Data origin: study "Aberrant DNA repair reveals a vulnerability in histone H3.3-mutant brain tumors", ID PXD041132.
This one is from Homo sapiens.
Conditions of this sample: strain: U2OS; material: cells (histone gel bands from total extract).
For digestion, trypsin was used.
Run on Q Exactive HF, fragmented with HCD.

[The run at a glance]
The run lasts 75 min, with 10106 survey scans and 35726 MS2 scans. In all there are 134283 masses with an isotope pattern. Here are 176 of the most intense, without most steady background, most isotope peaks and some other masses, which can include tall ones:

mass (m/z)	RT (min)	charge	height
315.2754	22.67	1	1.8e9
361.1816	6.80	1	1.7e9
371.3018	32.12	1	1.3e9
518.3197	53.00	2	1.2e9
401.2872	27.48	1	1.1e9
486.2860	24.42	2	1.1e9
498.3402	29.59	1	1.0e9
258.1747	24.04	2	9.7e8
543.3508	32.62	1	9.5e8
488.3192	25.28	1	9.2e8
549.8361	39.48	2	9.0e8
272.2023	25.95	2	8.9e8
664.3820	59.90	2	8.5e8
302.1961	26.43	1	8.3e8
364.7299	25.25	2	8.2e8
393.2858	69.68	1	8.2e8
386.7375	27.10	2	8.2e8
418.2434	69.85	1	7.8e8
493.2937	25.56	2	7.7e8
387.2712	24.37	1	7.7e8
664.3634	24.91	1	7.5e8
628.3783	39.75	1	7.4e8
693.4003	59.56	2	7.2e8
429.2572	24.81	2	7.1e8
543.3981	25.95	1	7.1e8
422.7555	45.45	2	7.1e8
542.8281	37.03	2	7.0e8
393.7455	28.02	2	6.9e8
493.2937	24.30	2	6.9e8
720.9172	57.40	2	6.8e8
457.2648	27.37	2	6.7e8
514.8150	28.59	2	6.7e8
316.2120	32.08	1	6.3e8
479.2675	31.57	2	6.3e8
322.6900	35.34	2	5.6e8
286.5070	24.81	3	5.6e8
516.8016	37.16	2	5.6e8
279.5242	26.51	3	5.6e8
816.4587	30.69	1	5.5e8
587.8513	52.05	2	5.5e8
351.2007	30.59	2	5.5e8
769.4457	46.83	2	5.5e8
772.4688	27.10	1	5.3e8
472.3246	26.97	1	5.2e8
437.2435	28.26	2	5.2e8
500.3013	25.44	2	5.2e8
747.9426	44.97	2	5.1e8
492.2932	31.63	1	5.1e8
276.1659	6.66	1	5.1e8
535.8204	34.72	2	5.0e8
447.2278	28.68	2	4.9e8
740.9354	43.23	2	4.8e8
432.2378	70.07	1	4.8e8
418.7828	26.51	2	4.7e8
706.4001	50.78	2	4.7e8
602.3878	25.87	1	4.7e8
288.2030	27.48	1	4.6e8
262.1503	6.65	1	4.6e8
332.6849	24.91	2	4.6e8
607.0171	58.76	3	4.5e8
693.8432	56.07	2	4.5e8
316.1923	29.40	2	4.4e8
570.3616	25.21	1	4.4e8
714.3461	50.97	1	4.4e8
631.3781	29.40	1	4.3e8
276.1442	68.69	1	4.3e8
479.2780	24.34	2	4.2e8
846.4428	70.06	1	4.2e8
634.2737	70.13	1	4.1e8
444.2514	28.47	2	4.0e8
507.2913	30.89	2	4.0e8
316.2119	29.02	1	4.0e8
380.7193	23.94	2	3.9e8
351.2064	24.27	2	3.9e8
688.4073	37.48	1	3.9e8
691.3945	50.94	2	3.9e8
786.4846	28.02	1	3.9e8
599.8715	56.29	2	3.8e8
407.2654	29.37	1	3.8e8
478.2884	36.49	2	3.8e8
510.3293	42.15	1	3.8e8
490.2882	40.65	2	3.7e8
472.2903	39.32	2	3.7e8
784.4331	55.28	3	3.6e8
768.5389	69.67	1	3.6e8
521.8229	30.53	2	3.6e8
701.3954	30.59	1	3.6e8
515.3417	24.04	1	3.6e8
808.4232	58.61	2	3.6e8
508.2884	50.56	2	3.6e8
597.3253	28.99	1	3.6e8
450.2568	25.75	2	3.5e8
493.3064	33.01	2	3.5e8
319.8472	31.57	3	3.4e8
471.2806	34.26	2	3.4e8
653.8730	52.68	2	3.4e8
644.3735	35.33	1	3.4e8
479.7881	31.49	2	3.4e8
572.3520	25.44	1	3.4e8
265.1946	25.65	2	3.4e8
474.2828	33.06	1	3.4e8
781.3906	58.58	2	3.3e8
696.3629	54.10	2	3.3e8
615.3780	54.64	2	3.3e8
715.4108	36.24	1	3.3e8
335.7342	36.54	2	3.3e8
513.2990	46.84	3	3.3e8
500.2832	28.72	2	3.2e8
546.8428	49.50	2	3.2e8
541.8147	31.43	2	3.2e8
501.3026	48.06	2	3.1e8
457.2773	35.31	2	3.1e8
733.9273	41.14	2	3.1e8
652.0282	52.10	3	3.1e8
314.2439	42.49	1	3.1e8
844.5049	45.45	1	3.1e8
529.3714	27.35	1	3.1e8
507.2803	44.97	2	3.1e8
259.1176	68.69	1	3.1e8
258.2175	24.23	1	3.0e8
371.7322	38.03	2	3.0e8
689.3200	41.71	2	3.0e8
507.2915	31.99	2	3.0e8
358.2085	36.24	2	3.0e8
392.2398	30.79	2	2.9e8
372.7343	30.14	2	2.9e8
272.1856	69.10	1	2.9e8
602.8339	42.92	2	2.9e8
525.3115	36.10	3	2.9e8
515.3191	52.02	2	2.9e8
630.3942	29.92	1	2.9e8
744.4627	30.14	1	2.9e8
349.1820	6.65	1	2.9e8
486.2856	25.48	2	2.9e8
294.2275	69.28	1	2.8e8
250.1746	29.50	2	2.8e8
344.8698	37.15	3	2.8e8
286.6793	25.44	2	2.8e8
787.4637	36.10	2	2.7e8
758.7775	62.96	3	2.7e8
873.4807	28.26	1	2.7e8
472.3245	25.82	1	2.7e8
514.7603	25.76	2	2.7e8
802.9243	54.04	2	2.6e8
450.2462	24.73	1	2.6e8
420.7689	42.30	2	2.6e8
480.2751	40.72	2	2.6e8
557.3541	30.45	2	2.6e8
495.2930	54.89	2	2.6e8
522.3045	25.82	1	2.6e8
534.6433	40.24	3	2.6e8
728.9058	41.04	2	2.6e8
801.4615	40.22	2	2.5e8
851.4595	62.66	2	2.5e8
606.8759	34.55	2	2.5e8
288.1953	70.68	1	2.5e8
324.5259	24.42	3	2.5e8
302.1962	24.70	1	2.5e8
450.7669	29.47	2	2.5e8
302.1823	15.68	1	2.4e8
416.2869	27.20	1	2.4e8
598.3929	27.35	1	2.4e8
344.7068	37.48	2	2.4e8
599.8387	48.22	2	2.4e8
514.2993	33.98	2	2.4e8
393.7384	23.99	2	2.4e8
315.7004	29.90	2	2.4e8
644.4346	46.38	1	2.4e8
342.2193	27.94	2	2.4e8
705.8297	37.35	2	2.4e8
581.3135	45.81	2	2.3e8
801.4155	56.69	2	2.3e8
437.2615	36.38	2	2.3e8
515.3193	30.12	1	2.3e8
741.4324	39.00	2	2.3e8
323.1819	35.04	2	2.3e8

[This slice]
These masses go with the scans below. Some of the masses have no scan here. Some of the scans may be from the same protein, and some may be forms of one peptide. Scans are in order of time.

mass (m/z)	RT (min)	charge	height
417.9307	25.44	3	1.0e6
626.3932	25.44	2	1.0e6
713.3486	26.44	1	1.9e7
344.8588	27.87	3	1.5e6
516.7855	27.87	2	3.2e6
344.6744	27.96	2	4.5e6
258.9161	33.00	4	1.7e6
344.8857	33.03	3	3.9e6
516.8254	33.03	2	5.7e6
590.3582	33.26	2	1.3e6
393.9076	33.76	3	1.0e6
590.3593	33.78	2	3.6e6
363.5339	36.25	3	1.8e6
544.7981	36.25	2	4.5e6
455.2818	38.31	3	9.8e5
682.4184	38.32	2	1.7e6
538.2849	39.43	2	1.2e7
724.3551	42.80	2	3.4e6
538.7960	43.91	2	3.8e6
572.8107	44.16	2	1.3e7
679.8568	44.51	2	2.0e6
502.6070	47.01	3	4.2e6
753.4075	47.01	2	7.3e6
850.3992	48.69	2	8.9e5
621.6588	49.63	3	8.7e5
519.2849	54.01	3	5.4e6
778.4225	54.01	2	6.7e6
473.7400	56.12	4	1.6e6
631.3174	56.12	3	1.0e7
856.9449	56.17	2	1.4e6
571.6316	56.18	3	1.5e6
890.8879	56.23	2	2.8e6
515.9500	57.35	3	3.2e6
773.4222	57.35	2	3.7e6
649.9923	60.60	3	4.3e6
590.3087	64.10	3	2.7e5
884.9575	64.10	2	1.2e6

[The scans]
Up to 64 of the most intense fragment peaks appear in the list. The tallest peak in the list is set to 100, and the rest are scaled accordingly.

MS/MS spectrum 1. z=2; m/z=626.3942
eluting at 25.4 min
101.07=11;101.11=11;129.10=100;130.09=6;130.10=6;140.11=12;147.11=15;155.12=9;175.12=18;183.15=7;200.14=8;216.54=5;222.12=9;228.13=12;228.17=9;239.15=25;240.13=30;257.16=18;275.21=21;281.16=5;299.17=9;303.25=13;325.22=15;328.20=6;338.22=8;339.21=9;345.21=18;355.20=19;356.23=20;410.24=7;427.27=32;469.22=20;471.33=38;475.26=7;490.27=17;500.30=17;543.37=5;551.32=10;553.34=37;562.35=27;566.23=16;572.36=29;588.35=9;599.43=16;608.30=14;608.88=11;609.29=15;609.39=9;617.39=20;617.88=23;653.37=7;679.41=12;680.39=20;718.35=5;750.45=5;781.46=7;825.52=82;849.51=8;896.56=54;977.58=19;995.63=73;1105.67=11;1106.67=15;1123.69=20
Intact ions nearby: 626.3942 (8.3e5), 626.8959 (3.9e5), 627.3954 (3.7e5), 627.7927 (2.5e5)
Labelled peaks:
  129.10 y1-H2O
  825.52 y7
  995.63 y9
  896.56 y8
  471.33 y4
  553.34 b10^2
  427.27 b4
  240.13 b2-NH3
  562.35 y10^2
  239.15 b2-H2O
  617.88 parent-NH3^2
  275.21 y2
  1123.69 y10
  356.23 b3
  617.39 parent-H2O^2
  977.58 b9
  355.20 int. PEK
  257.16 b2
  599.43 y5
  325.22 int. KPV
  1106.67 y10-NH3
  147.11 y1
  228.13 int. QV
  679.41 int. PEKPVK
  1105.67 b10
  101.11 a1
  101.07 imm Q
  551.32 int. PEKPV
  339.21 b3-NH3
  228.17 int. VK
  299.17 int. QVA
  200.14 int. QV-CO
  338.22 b3-H2O
  781.46 b7
  410.24 b4-NH3
  653.37 b6
  130.09 y1-NH3
Best candidate: KQVAPEKPVKK
Estimated confidence: 0.99
Also possible: nothing close
From: Activated RNA polymerase II transcriptional coactivator p15 (SUB1, P53999)

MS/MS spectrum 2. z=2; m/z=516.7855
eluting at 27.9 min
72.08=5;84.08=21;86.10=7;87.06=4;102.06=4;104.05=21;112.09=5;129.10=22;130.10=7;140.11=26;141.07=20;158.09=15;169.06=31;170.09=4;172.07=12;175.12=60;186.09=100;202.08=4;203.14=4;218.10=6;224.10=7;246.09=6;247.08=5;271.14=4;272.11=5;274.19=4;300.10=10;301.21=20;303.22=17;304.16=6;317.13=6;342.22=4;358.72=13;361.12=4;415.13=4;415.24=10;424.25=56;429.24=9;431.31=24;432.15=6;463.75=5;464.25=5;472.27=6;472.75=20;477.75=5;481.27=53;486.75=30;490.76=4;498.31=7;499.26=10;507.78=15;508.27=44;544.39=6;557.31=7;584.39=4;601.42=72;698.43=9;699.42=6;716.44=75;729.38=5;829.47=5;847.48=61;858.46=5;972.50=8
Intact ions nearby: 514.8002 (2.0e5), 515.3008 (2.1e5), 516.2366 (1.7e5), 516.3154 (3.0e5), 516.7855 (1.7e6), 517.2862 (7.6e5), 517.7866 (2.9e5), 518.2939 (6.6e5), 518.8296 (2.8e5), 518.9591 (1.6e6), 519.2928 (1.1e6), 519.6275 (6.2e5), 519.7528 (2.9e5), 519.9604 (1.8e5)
Labelled peaks:
  186.09 b2
  716.44 y6
  601.42 y5
  847.48 y7
  175.12 y1
  424.25 y7^2
  481.27 y8^2
  508.27 parent-NH3^2
  169.06 b2-NH3
  431.31 y3
  104.05 imm M
  84.08 imm K-NH3
  472.75 y8-NH3^2
  301.21 y5^2
  303.22 y2
  158.09 a2
  507.78 parent-H2O^2
  358.72 y6^2
  415.24 y7-H2O^2
  300.10 b3-NH3
  698.43 y6-H2O
  86.10 imm L/I
  544.39 y4
  432.15 b4
  246.09 int. NM
  699.42 y6-NH3
  218.10 int. NM-CO
  317.13 b3
  112.09 imm R-NH3
  829.47 y7-H2O
  247.08 int. MD
  858.46 b8
  584.39 y5-NH3
  361.12 int. NMD
  415.13 b4-NH3
  87.06 imm N
Best candidate: ANMDGLKKR
Estimated confidence: 0.99
Also possible: nothing close
From: Signal recognition particle 14 kDa protein (SRP14, P37108)

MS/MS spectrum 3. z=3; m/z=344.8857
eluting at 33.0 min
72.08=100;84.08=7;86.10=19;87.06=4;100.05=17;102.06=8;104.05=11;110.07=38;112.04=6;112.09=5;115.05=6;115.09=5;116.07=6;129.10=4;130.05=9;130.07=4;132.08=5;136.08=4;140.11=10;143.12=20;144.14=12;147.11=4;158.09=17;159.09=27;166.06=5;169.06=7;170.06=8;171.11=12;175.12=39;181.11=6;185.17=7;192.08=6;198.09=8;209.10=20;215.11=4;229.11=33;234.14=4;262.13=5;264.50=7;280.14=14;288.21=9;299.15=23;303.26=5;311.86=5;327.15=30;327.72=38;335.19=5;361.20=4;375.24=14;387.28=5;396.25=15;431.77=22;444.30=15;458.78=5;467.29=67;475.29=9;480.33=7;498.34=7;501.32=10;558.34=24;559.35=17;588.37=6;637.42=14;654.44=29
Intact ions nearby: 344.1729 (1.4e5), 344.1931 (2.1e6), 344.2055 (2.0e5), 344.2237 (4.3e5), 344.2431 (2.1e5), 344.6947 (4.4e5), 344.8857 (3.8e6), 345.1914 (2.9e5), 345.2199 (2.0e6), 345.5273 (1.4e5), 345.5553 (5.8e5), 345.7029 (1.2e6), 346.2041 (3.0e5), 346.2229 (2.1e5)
Labelled peaks:
  72.08 imm V
  467.29 y8^2
  175.12 y1
  110.07 imm H
  327.72 y5^2
  654.44 y5
  431.77 y7^2
  143.12 a2
  209.10 int. AH
  86.10 imm L/I
  158.09 y1-NH3
  396.25 y6^2
  280.14 int. AAH
  637.42 y5-NH3
  171.11 b2
  264.50 y6^3
  480.33 int. PILR
  181.11 int. AH-CO
  458.78 y8-NH3^2
  311.86 y8^3
  112.09 imm R-NH3
  361.20 b4-H2O
Best candidate: VAAHPILRR
Estimated confidence: 0.99
Also possible: nothing close
From: Sorting nexin-6 (SNX6, Q9UNH7)

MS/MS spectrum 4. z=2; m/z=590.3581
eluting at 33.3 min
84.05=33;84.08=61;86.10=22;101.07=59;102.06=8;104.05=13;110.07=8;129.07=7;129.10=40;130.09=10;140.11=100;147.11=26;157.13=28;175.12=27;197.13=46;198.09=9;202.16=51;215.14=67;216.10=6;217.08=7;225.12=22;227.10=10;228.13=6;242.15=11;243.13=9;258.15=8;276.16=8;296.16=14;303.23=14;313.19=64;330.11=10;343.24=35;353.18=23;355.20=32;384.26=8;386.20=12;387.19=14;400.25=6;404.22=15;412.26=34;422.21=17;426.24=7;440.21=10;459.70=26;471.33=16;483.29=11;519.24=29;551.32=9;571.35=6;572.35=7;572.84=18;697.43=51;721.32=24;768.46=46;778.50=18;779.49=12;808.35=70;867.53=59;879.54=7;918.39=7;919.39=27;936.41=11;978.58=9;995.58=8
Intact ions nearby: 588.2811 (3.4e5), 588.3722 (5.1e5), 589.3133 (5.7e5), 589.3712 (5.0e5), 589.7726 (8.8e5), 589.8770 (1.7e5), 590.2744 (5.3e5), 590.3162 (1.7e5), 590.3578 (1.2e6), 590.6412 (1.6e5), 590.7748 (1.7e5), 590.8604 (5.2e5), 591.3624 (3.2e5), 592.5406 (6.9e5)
Labelled peaks:
  313.19 b2
  84.08 imm K-NH3
  101.07 imm Q
  867.53 y8
  697.43 y6
  768.46 y7
  129.10 y1-H2O
  343.24 y3
  412.26 b3
  84.05 imm E-H2O
  355.20 b6^2
  157.13 a1
  147.11 y1
  471.33 y4
  296.16 b2-NH3
  483.29 b4
  130.09 y1-NH3
  551.32 int. PEKPV
  384.26 a3
  102.06 imm E
  995.58 y9
  426.24 int. APEK
Best candidate: K(+56.03)QVAPEKPVK
Estimated confidence: 0.90
Also possible: nothing close
From: Activated RNA polymerase II transcriptional coactivator p15 (SUB1, P53999)

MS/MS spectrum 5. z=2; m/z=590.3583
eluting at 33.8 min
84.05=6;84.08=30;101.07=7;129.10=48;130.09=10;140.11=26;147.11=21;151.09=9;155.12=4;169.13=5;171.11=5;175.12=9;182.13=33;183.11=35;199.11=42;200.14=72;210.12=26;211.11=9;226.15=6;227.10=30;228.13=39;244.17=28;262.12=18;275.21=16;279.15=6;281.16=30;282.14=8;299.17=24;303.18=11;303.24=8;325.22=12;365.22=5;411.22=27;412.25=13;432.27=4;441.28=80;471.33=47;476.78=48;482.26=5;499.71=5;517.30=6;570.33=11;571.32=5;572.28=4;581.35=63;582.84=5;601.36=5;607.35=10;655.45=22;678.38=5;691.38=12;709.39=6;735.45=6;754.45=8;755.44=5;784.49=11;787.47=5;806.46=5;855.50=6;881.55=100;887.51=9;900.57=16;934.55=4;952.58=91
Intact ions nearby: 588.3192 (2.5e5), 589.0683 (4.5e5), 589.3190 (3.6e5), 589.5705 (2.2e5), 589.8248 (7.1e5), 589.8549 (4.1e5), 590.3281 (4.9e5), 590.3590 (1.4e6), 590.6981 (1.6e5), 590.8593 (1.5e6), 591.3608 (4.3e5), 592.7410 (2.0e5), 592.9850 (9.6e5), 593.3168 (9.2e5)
Relative to scan 1, this peptide measures about 72.07 Da lighter. Recurring here: that scan's y1, y2 and y4. Shifted by that mass: scan 1's b7 to 709.39 (b6 here).
Labelled peaks:
  881.55 y7
  952.58 y8
  441.28 y7^2
  200.14 a2
  581.35 parent-H2O^2
  129.10 y1-H2O
  471.33 y4
  199.11 int. PE-CO
  228.13 b2
  227.10 int. PE
  281.16 b3-H2O
  84.08 imm K-NH3
  411.22 int. PEK(+56.03)
  210.12 b2-H2O
  299.17 b3
  655.45 y5
  147.11 y1
  275.21 y2
  691.38 b6-H2O
  325.22 int. PVK
  784.49 y6
  607.35 int. PEK(+56.03)PV
  130.09 y1-NH3
  887.51 b8-H2O
  211.11 b2-NH3
  101.07 a1
  709.39 b6
  84.05 imm E-H2O
  735.45 int. PEK(+56.03)PVK
  482.26 int. APEK(+56.03)
  171.11 int. VA
  432.27 y7-H2O^2
Best candidate: QVAPEK(+56.03)PVKK
Estimated confidence: 0.90
Also possible: nothing close
From: Activated RNA polymerase II transcriptional coactivator p15 (SUB1, P53999)

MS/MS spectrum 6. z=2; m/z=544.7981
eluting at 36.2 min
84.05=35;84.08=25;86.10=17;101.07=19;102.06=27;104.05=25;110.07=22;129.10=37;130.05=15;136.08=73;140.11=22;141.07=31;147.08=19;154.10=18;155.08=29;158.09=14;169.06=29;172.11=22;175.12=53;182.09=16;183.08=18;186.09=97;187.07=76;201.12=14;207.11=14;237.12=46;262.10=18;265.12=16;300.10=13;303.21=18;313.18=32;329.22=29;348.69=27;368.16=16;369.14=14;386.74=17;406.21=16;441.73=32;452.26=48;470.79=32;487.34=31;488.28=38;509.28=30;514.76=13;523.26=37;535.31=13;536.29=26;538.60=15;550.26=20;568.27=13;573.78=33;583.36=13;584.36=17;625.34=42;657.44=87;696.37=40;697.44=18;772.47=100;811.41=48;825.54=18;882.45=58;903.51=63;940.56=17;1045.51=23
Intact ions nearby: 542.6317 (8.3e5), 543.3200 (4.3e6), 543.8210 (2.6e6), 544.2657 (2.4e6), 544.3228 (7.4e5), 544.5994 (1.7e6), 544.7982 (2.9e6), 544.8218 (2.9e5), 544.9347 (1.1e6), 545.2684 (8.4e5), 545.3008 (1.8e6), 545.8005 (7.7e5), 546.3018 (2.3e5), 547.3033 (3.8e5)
Relative to scan 2, the neutral mass is about 56.03 Da heavier. Recurring here: that scan's b2, y1 and y2. Shifted by that mass, divided by the ion's charge: that scan's y3 to 487.34, y5 to 657.44, y5^2 to 329.22, y6 to 772.47, y6^2 to 386.74.
Labelled peaks:
  772.47 y6
  186.09 b2
  657.44 y5
  903.51 y7
  175.12 y1
  452.26 y7^2
  487.34 y3
  509.28 y8^2
  169.06 b2-NH3
  329.22 y5^2
  536.29 parent-NH3^2
  104.05 imm M
  84.08 imm K-NH3
  303.21 y2
  86.10 imm L/I
  386.74 y6^2
  158.09 a2
  300.10 b3-NH3
Best candidate: ANMDGLK(+56.03)KR
Estimated confidence: 0.85
Also possible: nothing close
From: Signal recognition particle 14 kDa protein (SRP14, P37108)

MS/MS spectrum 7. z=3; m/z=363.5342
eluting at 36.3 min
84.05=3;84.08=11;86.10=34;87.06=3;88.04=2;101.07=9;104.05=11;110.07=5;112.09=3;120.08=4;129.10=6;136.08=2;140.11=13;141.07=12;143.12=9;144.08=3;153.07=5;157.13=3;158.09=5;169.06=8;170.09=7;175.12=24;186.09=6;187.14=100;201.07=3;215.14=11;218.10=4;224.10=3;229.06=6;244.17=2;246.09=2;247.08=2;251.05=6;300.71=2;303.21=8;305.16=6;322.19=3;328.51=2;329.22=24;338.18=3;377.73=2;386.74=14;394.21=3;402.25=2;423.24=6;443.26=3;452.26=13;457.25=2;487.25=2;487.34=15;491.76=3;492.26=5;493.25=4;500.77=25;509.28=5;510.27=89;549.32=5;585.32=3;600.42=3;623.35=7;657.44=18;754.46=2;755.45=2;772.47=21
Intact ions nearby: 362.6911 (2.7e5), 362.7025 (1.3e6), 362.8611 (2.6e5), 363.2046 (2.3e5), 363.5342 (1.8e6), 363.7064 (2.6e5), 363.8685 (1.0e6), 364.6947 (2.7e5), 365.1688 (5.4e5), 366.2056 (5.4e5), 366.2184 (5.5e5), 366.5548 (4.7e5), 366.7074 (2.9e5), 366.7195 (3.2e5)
The same neutral mass as scan 6, in a different charge state and at about the same time. The peaks in common include scan 6's y2, y3, y5, y5^2, y6, y6^2, y7^2 and y8^2.
Labelled peaks:
  86.10 imm L/I
  500.77 y8-NH3^2
  329.22 y5^2
  175.12 y1
  772.47 y6
  657.44 y5
  487.34 y3
  386.74 y6^2
  452.26 y7^2
  104.05 imm M
  84.08 imm K-NH3
  169.06 b2-NH3
  303.21 y2
  186.09 b2
  509.28 y8^2
  158.09 a2
  600.42 y4
  443.26 y7-H2O^2
  112.09 imm R-NH3
  87.06 imm N
  300.71 y4^2
  244.17 y3^2
  88.04 imm D
  755.45 y6-NH3
  754.46 y6-H2O
  377.73 y6-H2O^2
Best candidate: ANMDGLK(+56.03)KR
Estimated confidence: 0.90
Also possible: nothing close
From: Signal recognition particle 14 kDa protein (SRP14, P37108)

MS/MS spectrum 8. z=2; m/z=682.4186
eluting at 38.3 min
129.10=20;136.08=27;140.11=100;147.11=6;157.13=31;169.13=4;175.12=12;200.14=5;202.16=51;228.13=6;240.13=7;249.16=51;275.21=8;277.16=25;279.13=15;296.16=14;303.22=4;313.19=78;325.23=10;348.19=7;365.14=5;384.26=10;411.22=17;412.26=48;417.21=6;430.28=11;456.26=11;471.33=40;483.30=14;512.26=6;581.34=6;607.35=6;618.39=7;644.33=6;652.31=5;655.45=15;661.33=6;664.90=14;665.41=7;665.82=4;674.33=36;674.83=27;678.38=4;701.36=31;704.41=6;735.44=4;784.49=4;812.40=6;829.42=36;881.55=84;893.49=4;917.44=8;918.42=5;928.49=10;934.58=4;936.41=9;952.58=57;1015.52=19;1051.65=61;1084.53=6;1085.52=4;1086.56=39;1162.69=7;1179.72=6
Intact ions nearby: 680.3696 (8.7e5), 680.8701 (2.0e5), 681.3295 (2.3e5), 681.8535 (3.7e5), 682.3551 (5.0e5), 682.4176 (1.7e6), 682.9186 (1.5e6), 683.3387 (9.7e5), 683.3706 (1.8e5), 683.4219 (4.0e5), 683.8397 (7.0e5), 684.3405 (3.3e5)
Relative to scan 1, the neutral mass is about 112.05 Da heavier. The peaks in common include scan 1's y1, y2 and y4.
Labelled peaks:
  881.55 y7
  313.19 b2
  1051.65 y9
  952.58 y8
  412.26 b3
  471.33 y4
  157.13 a1
  129.10 y1-H2O
  411.22 int. PEK(+56.03)
  655.45 y5
  483.30 b4
  296.16 b2-NH3
  325.23 int. PVK
  384.26 a3
  275.21 y2
  1162.69 y10-NH3
  607.35 int. PEK(+56.03)PV
  1179.72 y10
  147.11 y1
  228.13 int. QV
  200.14 int. QV-CO
  735.44 int. PEK(+56.03)PVK
  934.58 y8-H2O
  784.49 y6
Best candidate: K(+56.03)QVAPEK(+56.03)PVKK
Estimated confidence: 0.90
Also possible: nothing close
From: Activated RNA polymerase II transcriptional coactivator p15 (SUB1, P53999)

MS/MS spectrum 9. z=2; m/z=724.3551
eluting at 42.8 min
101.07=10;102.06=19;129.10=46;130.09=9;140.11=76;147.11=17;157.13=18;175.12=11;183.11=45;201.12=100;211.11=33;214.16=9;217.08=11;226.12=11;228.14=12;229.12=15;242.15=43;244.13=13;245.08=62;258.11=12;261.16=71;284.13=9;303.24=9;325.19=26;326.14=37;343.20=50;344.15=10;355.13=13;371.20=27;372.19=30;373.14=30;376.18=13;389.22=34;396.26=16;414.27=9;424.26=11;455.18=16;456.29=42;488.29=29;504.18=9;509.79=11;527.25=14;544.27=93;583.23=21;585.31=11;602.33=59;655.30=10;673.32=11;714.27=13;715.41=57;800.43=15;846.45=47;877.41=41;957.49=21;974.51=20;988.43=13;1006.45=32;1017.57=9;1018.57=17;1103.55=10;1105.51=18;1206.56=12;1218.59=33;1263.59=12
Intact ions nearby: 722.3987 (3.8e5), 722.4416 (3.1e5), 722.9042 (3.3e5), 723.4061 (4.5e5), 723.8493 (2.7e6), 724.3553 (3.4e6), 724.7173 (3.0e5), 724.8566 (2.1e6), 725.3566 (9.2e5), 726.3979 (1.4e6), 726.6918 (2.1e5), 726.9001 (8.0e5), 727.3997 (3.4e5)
Labelled peaks:
  544.27 y5
  261.16 y2
  343.20 b3
  129.10 y1-H2O
  242.15 b2
  877.41 y8
  1006.45 y9
  325.19 b3-H2O
  102.06 imm E
  157.13 a1
  1105.51 y10
  147.11 y1
  527.25 y5-NH3
  376.18 y3
  244.13 y2-NH3
  1263.59 y12
  1206.56 y11
  673.32 y6
  424.26 b4-H2O
  655.30 y6-H2O
  214.16 a2
  284.13 int. PAD
  130.09 y1-NH3
Best candidate: K(+56.03)GTVEGFEPADNK
Estimated confidence: 0.90
Also possible: nothing close
From: Signal recognition particle 14 kDa protein (SRP14, P37108)
Another precursor seems to contribute: EVDEQMLNVQNK, 2+, precursor 723.85. Ions: b2 229.12, b3 344.15, y3 389.22, y4 488.29, y5 602.33, y6 715.41, y7 846.45, y8 974.51, y9 1103.55, y10 1218.59

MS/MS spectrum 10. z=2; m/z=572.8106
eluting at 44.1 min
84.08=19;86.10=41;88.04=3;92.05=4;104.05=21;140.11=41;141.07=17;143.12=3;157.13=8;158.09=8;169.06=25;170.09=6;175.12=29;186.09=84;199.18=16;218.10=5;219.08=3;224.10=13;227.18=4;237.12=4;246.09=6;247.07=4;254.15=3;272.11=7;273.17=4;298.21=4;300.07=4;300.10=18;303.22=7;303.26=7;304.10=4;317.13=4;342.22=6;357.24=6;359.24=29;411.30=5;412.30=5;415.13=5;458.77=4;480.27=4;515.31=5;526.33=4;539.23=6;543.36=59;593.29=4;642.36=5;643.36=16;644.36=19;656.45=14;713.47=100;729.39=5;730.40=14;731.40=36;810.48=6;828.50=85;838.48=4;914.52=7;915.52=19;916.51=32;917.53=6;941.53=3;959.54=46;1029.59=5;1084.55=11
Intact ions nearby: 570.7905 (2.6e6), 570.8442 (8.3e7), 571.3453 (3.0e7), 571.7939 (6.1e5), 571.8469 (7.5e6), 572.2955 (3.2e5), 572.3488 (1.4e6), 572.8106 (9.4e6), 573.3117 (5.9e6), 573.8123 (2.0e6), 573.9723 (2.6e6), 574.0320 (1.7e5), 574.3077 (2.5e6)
Compared with scan 6, the neutral mass is about 56.03 Da heavier. The peaks in common include scan 6's b2 and y1. Shifted by that mass, divided by the ion's charge: scan 6's y2 to 359.24, y3 to 543.36, y5 to 713.47, y5^2 to 357.24, y6 to 828.50.
Labelled peaks:
  713.47 y5
  828.50 y6
  186.09 b2
  543.36 y3
  959.54 y7
  86.10 imm L/I
  175.12 y1
  359.24 y2
  169.06 b2-NH3
  104.05 imm M
  300.10 b3-NH3
  656.45 y4
  158.09 a2
  810.48 y6-H2O
  357.24 y5^2
  342.22 y2-NH3
  246.09 int. NM
  415.13 b4-NH3
  218.10 int. NM-CO
  480.27 y7^2
  247.07 int. MD
  317.13 b3
  526.33 y3-NH3
  304.10 int. MDG
  298.21 int. LK(+56.03)
  88.04 imm D
  941.53 y7-H2O
  219.08 int. MD-CO
Best candidate: ANMDGLK(+56.03)K(+56.03)R
Estimated confidence: 0.90
Also possible: nothing close
From: Signal recognition particle 14 kDa protein (SRP14, P37108)

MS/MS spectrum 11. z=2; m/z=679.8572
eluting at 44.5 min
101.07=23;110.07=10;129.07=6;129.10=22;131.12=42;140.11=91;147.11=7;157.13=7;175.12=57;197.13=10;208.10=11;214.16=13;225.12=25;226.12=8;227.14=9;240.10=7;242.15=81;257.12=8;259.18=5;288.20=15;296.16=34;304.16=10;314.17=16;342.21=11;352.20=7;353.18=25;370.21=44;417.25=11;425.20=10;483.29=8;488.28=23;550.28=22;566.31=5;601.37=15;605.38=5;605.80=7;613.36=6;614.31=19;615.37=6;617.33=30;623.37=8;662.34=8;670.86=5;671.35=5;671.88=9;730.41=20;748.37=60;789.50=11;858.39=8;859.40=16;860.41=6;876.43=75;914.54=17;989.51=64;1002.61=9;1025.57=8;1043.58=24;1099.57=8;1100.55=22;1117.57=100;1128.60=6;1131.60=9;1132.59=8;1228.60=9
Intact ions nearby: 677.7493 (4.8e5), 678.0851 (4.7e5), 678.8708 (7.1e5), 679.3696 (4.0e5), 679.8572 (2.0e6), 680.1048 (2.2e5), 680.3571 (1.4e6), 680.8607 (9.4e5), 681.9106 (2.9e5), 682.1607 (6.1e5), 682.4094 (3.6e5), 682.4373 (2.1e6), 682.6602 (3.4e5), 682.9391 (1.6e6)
Labelled peaks:
  1117.57 y8
  242.15 b2
  876.43 y6
  989.51 y7
  748.37 y5
  175.12 y1
  370.21 b3
  296.16 int. EK(+56.03)-H2O
  617.33 y4
  225.12 b2-NH3
  353.18 b3-NH3
  101.07 imm Q
  488.28 y3
  550.28 y8-H2O^2
  1100.55 y8-NH3
  614.31 y9-H2O^2
  859.40 y6-NH3
  314.17 int. EK(+56.03)
  214.16 a2
  342.21 a3
  304.16 y2
  1228.60 y9-NH3
  483.29 b4
  1099.57 y8-H2O
  257.12 int. QQ
  352.20 b3-H2O
  671.35 parent-NH3^2
Best candidate: LQQLQMEK(+56.03)ER
Estimated confidence: 0.90
Also possible: nothing close
From: Transcriptional coactivator YAP1 (YAP1, P46937)

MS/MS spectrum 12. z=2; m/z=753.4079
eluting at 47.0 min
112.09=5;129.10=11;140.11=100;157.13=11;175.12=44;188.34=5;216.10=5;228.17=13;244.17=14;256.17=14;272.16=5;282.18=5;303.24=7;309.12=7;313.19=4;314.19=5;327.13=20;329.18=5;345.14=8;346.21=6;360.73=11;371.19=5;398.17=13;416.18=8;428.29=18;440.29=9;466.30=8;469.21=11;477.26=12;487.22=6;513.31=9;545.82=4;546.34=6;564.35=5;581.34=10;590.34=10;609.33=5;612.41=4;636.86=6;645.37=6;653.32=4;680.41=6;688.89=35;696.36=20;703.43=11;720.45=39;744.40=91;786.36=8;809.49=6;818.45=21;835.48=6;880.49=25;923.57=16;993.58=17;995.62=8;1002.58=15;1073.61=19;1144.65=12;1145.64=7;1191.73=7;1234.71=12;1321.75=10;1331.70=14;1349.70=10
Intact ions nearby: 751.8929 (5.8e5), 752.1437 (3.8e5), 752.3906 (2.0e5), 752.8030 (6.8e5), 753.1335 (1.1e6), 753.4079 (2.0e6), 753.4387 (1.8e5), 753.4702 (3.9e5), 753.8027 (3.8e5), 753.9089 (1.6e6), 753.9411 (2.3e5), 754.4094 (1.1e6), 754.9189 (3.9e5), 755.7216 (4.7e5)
Labelled peaks:
  744.40 parent-H2O^2
  175.12 y1
  720.45 y5
  688.89 y11^2
  818.45 y6-NH3
  327.13 b3-H2O
  1073.61 y8-NH3
  1002.58 y7-NH3
  1331.70 b11
  256.17 int. AK(+56.03)
  228.17 int. AK(+56.03)-CO
  398.17 b4-H2O
  1144.65 y9-NH3
  477.26 y3-NH3
  703.43 y5-NH3
  469.21 b5-H2O
  590.34 y4-NH3
  581.34 y9^2
  345.14 b3
  416.18 b4
  786.36 b7
  636.86 y10-NH3^2
  835.48 y6
  645.37 y10^2
  487.22 b5
  314.19 y2-NH3
  216.10 int. SQ
  112.09 imm R-NH3
  371.19 int. AK(+56.03)D
  653.32 b6-H2O
  545.82 y8^2
Best candidate: ESQAAK(+56.03)DLLYRR
Estimated confidence: 0.90
Also possible: nothing close
From: Sorting nexin-6 (SNX6, Q9UNH7)

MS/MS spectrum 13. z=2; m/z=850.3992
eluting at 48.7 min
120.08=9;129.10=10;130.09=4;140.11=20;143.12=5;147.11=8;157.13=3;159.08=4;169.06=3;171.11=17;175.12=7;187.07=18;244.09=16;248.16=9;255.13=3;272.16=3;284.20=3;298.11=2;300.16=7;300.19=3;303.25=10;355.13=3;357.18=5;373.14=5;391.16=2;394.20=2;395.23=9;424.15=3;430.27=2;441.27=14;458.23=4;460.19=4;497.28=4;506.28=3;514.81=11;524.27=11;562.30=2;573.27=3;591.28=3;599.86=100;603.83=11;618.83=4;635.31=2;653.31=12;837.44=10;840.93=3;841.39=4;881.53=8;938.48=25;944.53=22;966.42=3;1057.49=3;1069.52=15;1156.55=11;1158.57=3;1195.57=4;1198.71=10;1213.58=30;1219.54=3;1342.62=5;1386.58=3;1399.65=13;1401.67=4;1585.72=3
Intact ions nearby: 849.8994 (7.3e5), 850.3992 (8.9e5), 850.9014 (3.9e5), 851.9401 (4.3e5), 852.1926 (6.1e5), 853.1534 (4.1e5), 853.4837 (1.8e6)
Labelled peaks:
  1213.58 y10
  938.48 y7
  171.11 b2
  244.09 int. GEG
  1069.52 y8
  1399.65 y12
  653.31 y5
  1156.55 y9
  524.27 y4
  129.10 y1-H2O
  837.44 y6
  395.23 y3
  248.16 y2
  120.08 imm F
  147.11 y1
  300.16 b3
  373.14 int. GEGE
  143.12 a2
  1342.62 y11
  357.18 b4
  130.09 y1-NH3
  841.39 parent-NH3^2
  1195.57 y10-H2O
  1585.72 y14
  272.16 a3
  635.31 y5-H2O
Best candidate: LGEGEGSMTK(+56.03)EEFTK selected as M+1
Estimated confidence: 0.90
Also possible: nothing close
From: Sorting nexin-6 (SNX6, Q9UNH7)

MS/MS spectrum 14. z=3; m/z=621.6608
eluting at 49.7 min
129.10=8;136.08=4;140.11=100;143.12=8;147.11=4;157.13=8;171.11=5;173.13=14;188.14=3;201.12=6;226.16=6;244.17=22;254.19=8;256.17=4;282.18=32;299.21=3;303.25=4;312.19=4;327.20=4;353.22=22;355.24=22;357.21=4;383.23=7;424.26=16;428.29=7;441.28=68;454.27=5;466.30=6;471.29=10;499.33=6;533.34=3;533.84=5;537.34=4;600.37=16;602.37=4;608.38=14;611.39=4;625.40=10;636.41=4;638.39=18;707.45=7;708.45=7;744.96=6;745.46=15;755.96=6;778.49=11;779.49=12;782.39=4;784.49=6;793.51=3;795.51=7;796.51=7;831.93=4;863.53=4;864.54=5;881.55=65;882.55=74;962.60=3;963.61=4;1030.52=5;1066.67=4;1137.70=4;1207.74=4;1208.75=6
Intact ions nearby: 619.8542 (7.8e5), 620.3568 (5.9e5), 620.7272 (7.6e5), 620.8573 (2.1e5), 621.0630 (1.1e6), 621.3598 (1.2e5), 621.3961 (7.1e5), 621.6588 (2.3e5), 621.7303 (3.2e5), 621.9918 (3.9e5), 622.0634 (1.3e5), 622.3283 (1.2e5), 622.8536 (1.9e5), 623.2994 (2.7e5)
Labelled peaks: nothing assigned
Best candidate: unknown

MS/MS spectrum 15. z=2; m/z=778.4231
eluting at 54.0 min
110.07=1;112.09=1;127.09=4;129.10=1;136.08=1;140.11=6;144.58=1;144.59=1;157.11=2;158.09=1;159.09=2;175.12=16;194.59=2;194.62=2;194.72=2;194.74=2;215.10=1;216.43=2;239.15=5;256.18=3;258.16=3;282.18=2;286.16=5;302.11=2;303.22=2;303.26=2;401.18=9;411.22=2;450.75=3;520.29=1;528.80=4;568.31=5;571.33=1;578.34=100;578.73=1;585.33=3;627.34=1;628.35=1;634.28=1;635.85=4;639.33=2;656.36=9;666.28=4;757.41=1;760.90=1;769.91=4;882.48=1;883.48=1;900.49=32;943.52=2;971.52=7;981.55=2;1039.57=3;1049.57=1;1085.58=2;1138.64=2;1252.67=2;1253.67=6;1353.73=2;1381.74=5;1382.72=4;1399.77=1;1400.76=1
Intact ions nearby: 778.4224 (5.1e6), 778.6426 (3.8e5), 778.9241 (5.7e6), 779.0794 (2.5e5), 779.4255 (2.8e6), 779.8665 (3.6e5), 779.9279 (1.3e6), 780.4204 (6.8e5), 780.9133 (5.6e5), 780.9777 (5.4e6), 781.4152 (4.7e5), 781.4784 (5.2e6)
Labelled peaks:
  578.34 y9^2
  900.49 y7
  175.12 y1
  656.36 b5
  401.18 b3
  971.52 b8
  1253.67 y10-NH3
  286.16 b2
  1381.74 b11
  568.31 y4-NH3
  635.85 y10^2
  528.80 y8^2
  769.91 parent-NH3^2
  256.18 int. VR
  585.33 y4
  258.16 a2
  1039.57 y8-NH3
  450.75 y7^2
  282.18 int. PK(+56.03)
  1353.73 a11
  1138.64 y9-NH3
  639.33 b5-NH3
  943.52 a8
  159.09 imm W
  302.11 int. WD
  411.22 int. PK(+56.03)E
  1252.67 b10
  157.11 y1-H2O
  628.35 a5
  883.48 y7-NH3
  112.09 imm R-NH3
  627.34 y10-NH3^2
  215.10 int. DV
  520.29 y8-NH3^2
  882.48 y7-H2O
  158.09 y1-NH3
Best candidate: VWDVRPFAPK(+56.03)ER
Estimated confidence: 0.90
Also possible: nothing close
From: U5 small nuclear ribonucleoprotein 40 kDa protein (SNRNP40, Q96DI7)

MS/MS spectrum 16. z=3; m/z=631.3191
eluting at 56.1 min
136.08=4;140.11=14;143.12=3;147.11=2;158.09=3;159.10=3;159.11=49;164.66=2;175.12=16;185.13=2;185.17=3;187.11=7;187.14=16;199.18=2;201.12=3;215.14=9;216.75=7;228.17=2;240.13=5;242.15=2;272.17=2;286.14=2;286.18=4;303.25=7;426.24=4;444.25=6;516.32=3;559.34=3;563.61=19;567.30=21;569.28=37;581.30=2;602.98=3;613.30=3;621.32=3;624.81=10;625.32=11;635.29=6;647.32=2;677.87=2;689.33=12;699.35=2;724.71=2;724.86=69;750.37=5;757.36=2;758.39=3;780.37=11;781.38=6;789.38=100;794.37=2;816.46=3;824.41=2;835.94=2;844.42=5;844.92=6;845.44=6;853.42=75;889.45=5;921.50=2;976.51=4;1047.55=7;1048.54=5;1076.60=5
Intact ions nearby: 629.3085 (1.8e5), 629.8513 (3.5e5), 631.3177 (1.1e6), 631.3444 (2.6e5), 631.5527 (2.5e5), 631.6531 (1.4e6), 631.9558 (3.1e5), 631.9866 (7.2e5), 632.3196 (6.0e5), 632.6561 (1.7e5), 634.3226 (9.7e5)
Labelled peaks:
  789.38 y13^2
  853.42 y14^2
  724.86 y12^2
  159.11 a2
  569.28 y14^3
  567.30 y9^2
  175.12 y1
  689.33 y11^2
  780.37 y13-H2O^2
  625.32 parent-H2O^3
  624.81 y10^2
  187.11 b2
  844.92 y14-NH3^2
  444.25 b4
  750.37 y6
  844.42 y14-H2O^2
  889.45 y7-NH3
  158.09 y1-NH3
  758.39 b13^2
  621.32 y5
  228.17 int. VK
Best candidate: SVKEAEDNIREMLMAR
Estimated confidence: 0.99
Also possible: nothing close
From: Prefoldin subunit 1 (PFDN1, O60925)

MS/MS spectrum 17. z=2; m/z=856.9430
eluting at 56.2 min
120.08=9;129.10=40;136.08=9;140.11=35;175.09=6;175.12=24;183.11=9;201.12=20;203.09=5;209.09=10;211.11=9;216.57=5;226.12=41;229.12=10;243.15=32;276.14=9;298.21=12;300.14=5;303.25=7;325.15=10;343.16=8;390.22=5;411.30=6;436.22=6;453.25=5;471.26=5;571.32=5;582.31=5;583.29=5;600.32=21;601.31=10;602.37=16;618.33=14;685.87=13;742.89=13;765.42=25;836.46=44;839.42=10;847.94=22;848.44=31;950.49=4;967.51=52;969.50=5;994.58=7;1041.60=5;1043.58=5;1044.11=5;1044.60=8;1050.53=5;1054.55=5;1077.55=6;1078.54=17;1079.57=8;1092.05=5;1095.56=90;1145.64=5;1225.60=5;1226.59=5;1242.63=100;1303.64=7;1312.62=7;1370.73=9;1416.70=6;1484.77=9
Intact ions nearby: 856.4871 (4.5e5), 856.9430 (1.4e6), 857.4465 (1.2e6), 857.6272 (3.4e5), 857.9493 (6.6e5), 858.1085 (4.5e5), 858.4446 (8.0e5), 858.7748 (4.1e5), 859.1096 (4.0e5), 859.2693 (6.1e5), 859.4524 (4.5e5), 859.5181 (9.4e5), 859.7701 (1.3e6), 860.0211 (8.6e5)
Labelled peaks:
  1242.63 y10
  1095.56 y9
  967.51 y8
  836.46 y7
  243.15 int. NK
  848.44 parent-NH3^2
  765.42 y6
  175.12 y1
  847.94 parent-H2O^2
  600.32 b5-H2O
  201.12 a2
  1078.54 y9-NH3
  602.37 y5
  618.33 b5
  685.87 y11^2
  742.89 y12^2
  325.15 b3-H2O
  601.31 b5-NH3
  229.12 b2
  1370.73 y11
  276.14 int. FQ
  1484.77 y12
  120.08 imm F
  211.11 b2-H2O
  136.08 imm Y
  343.16 b3
  1077.55 y9-H2O
  175.09 int. MA-CO
  471.26 b4
  1225.60 y10-NH3
  453.25 b4-H2O
  203.09 int. MA
  390.22 int. NKF
Best candidate: EVNKFQMAYSNLLR
Estimated confidence: 0.99
Also possible: nothing close
From: Signal recognition particle 14 kDa protein (SRP14, P37108)

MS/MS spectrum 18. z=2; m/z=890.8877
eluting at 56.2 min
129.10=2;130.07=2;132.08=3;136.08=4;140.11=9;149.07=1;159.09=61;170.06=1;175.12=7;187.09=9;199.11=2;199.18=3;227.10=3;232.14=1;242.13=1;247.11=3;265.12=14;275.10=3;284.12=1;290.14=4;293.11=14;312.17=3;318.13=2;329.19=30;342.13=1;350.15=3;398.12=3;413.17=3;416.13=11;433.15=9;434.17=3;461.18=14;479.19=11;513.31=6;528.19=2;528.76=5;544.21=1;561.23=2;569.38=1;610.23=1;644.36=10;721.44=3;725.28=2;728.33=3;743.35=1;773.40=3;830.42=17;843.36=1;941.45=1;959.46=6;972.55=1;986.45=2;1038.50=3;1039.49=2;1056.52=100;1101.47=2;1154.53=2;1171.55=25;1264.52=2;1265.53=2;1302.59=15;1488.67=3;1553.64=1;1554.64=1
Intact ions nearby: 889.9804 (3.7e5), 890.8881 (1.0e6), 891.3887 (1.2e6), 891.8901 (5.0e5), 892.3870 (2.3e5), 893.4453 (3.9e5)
Labelled peaks:
  1056.52 y9
  159.09 imm W
  329.19 y3
  1171.55 y10
  830.42 y7
  1302.59 y11
  461.18 b3-H2O
  265.12 a2
  293.11 b2
  479.19 b3
  644.36 y5
  175.12 y1
  513.31 y4
  959.46 y8
  528.76 y9^2
  136.08 imm Y
  290.14 int. WM-CO
  413.17 int. PEGE
  1488.67 y12
  227.10 int. PE
  728.33 int. PEGEMK(+56.03)
  1038.50 y9-H2O
  275.10 b2-H2O
  773.40 y6
  350.15 int. YW
  312.17 y3-NH3
  1039.49 y9-NH3
  1154.53 y10-NH3
  318.13 int. WM
  199.11 int. PE-CO
  232.14 y2
  941.45 y8-H2O
  544.21 int. PEGEM
  610.23 b4
  342.13 int. DPE
  284.12 int. PEG
Best candidate: EYWMDPEGEMK(+56.03)PGR
Estimated confidence: 0.90
Also possible: nothing close
From: Activated RNA polymerase II transcriptional coactivator p15 (SUB1, P53999)

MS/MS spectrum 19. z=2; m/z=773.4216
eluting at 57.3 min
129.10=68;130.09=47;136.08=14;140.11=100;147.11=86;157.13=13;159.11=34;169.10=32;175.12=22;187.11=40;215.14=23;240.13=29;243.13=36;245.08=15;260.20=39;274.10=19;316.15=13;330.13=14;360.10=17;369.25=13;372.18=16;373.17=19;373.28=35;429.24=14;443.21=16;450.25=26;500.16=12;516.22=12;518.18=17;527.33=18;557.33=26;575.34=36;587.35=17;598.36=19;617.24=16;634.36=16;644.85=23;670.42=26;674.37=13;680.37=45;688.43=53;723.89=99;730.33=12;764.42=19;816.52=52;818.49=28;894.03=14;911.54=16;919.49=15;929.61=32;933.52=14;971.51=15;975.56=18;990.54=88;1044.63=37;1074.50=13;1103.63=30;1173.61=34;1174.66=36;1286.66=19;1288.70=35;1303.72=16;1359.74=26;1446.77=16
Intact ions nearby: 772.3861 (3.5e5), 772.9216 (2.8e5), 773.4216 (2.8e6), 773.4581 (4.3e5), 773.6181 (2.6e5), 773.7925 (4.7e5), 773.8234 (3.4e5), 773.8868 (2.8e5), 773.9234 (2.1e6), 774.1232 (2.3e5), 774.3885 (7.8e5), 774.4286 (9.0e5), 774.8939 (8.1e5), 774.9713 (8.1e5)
Labelled peaks:
  723.89 y13^2
  147.11 y1
  129.10 y1-H2O
  688.43 y6
  816.52 y7
  130.09 y1-NH3
  680.37 y12^2
  187.11 b2
  260.20 y2
  1044.63 y9
  575.34 y5
  1288.70 y11
  373.28 y3
  159.11 a2
  929.61 y8
  169.10 b2-H2O
  240.13 b3-H2O
  670.42 y6-H2O
  557.33 y5-H2O
  1359.74 y12
  644.85 y11^2
  373.17 b4
  1286.66 b12
  274.10 int. SAD
  764.42 parent-H2O^2
  360.10 int. DED
  1446.77 y13
  617.24 b6
  245.08 int. DE
  971.51 b9
  429.24 int. LSDL
  316.15 int. LSD
  730.33 b7
Best candidate: VSADEDLKLSDLLK
Estimated confidence: 0.99
Also possible: nothing close
From: Sorting nexin-6 (SNX6, Q9UNH7)

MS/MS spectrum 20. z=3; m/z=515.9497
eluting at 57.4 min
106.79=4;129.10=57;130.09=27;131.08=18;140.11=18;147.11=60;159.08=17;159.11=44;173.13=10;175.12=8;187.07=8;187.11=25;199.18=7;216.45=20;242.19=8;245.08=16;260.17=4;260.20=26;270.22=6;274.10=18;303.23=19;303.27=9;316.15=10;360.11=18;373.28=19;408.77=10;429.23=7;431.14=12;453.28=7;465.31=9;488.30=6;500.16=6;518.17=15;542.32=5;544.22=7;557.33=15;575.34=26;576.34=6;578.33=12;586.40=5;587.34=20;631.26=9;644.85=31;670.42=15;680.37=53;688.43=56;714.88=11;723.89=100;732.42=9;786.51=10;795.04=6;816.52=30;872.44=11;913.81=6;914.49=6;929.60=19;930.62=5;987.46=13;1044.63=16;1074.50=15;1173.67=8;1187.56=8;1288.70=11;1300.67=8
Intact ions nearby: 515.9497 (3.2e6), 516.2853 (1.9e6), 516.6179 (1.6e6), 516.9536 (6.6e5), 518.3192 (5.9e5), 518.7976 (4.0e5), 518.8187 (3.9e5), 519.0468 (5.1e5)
The same neutral mass as scan 19, at another charge and at about the same time. The peaks in common include scan 19's y6, y7, y8, y9, y11, y11^2, y12^2 and y13^2.
Labelled peaks:
  723.89 y13^2
  147.11 y1
  129.10 y1-H2O
  688.43 y6
  680.37 y12^2
  159.11 a2
  644.85 y11^2
  816.52 y7
  130.09 y1-NH3
  575.34 y5
  260.20 y2
  187.11 b2
  587.34 y10^2
  929.60 y8
  373.28 y3
  274.10 int. SAD
  131.08 int. SA-CO
  360.11 int. DED
  159.08 int. SA
  245.08 int. DE
  1044.63 y9
  670.42 y6-H2O
  557.33 y5-H2O
  431.14 int. ADED
  578.33 y10-H2O^2
  714.88 y13-H2O^2
  1288.70 y11
  408.77 y7^2
  316.15 int. LSD
  465.31 y8^2
  1173.67 y10
  242.19 y2-H2O
  187.07 int. AD
  429.23 int. LSDL
  488.30 y4
Best candidate: VSADEDLKLSDLLK
Estimated confidence: 0.99
Also possible: nothing close
From: Sorting nexin-6 (SNX6, Q9UNH7)

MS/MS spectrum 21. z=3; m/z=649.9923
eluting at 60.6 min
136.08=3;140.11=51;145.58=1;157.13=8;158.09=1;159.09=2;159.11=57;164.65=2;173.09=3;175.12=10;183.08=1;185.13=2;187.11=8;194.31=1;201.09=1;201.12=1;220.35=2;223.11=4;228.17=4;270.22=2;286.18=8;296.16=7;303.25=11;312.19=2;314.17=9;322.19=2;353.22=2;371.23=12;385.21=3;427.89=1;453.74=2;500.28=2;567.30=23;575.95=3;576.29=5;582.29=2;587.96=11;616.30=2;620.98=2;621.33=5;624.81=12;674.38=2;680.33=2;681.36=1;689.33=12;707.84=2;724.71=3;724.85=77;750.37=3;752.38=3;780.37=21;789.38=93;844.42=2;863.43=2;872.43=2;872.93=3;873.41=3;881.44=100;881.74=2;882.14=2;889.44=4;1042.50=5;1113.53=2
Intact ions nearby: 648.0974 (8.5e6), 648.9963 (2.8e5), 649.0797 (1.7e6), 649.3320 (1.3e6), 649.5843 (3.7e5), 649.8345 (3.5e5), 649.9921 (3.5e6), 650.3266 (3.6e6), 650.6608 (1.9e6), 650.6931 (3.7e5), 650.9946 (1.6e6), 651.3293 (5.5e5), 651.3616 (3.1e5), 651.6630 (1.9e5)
Against scan 16, the neutral mass is about 56.02 Da heavier. Recurring here: that scan's y1, y5, y6, y9^2, y10^2, y11^2, y12^2 and y13^2. Moved by the same mass, divided by the ion's charge: that scan's b4 to 500.28, y14^2 to 881.44, y14^3 to 587.96.
Labelled peaks:
  881.44 y14^2
  789.38 y13^2
  724.85 y12^2
  159.11 a2
  567.30 y9^2
  780.37 y13-H2O^2
  689.33 y11^2
  624.81 y10^2
  371.23 b3
  587.96 y14^3
  175.12 y1
  314.17 int. K(+56.03)E
  187.11 b2
  286.18 int. K(+56.03)E-CO
  296.16 int. K(+56.03)E-H2O
  1042.50 b9
  621.33 y5
  889.44 y7-NH3
  750.37 y6
  872.93 y14-NH3^2
  173.09 int. EA-CO
  385.21 int. K(+56.03)EA
  872.43 y14-H2O^2
  620.98 y15^3
  353.22 b3-H2O
  680.33 y11-H2O^2
  500.28 b4
  616.30 y10-NH3^2
  453.74 y7^2
  201.09 int. EA
  158.09 y1-NH3
  183.08 int. EA-H2O
Best candidate: SVK(+56.03)EAEDNIREMLMAR
Estimated confidence: 0.90
Also possible: nothing close
From: Prefoldin subunit 1 (PFDN1, O60925)

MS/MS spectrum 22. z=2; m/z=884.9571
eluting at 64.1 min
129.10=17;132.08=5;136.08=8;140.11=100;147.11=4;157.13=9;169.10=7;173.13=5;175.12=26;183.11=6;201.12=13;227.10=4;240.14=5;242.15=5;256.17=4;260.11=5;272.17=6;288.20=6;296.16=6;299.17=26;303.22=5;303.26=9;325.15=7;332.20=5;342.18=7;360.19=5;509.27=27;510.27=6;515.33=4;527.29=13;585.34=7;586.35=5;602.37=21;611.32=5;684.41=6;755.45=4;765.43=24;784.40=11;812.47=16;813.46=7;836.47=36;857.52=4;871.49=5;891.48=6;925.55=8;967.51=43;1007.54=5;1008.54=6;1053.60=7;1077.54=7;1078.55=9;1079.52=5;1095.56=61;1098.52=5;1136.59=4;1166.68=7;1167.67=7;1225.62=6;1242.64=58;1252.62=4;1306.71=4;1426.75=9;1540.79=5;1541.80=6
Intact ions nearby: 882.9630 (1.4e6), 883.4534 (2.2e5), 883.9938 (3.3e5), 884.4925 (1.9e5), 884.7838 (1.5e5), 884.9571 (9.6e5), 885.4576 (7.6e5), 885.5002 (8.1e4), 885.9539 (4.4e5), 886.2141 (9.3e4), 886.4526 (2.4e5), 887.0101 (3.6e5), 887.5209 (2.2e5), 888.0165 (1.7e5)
Relative to scan 17, the neutral mass is about 56.03 Da heavier. The peaks in common include scan 17's y1, y5, y6, y7, y8, y9 and y10. Moved by the same mass: scan 17's b4 to 527.29, y11 to 1426.75, y12 to 1540.79.
Labelled peaks:
  1095.56 y9
  1242.64 y10
  967.51 y8
  836.47 y7
  509.27 b4-H2O
  175.12 y1
  299.17 int. NK(+56.03)
  765.43 y6
  602.37 y5
  201.12 a2
  527.29 b4
  784.40 b6-H2O
  1426.75 y11
  1078.55 y9-NH3
  136.08 imm Y
  585.34 y5-NH3
  325.15 b3-H2O
  288.20 y2
  1541.80 y12 13C
  1225.62 y10-NH3
  260.11 int. QM
  1540.79 y12
  332.20 int. K(+56.03)F
  515.33 y4
Best candidate: EVNK(+56.03)FQMAYSNLLR
Estimated confidence: 0.90
Also possible: nothing close
From: Signal recognition particle 14 kDa protein (SRP14, P37108)

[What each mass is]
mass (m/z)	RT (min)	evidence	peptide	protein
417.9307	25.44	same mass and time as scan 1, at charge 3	KQVAPEKPVKK	SUB1
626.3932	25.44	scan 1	KQVAPEKPVKK	SUB1
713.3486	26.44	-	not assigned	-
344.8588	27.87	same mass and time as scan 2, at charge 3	ANMDGLKKR	SRP14
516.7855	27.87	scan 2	ANMDGLKKR	SRP14
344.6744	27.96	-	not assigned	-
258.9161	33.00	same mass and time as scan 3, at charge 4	VAAHPILRR	SNX6
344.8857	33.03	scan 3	VAAHPILRR	SNX6
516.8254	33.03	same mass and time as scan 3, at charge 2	VAAHPILRR	SNX6
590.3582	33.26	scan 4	K(+56.03)QVAPEKPVK	SUB1
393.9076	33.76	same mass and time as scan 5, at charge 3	QVAPEK(+56.03)PVKK	SUB1
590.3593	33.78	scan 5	QVAPEK(+56.03)PVKK	SUB1
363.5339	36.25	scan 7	ANMDGLK(+56.03)KR	SRP14
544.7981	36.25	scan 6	ANMDGLK(+56.03)KR	SRP14
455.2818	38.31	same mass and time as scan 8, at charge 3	K(+56.03)QVAPEK(+56.03)PVKK	SUB1
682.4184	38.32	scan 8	K(+56.03)QVAPEK(+56.03)PVKK	SUB1
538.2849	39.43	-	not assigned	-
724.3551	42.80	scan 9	K(+56.03)GTVEGFEPADNK	SRP14
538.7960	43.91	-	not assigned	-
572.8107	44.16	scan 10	ANMDGLK(+56.03)K(+56.03)R	SRP14
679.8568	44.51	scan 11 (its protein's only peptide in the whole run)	LQQLQMEK(+56.03)ER	YAP1 (rests on one peptide)
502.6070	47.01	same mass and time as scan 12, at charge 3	ESQAAK(+56.03)DLLYRR	SNX6
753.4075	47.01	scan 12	ESQAAK(+56.03)DLLYRR	SNX6
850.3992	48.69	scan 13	LGEGEGSMTK(+56.03)EEFTK selected as M+1	SNX6
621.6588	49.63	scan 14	not assigned	-
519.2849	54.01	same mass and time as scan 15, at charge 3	VWDVRPFAPK(+56.03)ER	SNRNP40
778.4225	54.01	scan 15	VWDVRPFAPK(+56.03)ER	SNRNP40
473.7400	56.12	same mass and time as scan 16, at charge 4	SVKEAEDNIREMLMAR	PFDN1
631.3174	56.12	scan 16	SVKEAEDNIREMLMAR	PFDN1
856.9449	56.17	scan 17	EVNKFQMAYSNLLR	SRP14
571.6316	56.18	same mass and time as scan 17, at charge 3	EVNKFQMAYSNLLR	SRP14
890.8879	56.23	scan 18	EYWMDPEGEMK(+56.03)PGR	SUB1
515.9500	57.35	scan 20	VSADEDLKLSDLLK	SNX6
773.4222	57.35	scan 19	VSADEDLKLSDLLK	SNX6
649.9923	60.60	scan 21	SVK(+56.03)EAEDNIREMLMAR	PFDN1
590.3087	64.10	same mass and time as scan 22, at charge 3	EVNK(+56.03)FQMAYSNLLR	SRP14
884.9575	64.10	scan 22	EVNK(+56.03)FQMAYSNLLR	SRP14

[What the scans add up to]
- Scans 1, 4, 5, 8 and 18: 4 peptides of Activated RNA polymerase II transcriptional coactivator p15 (SUB1, P53999). These scans cover residues 29-39 and 87-100 of its 127 residues.
- Scans 2, 6, 7, 9, 10, 17 and 22: 3 peptides of Signal recognition particle 14 kDa protein (SRP14, P37108). These scans cover residues 43-55 and 75-97 of its 136 residues.
- Scans 3, 12, 13, 19 and 20: 4 peptides of Sorting nexin-6 (SNX6, Q9UNH7). These scans cover residues 110-124, 151-159, 284-297 and 302-313 of its 406 residues.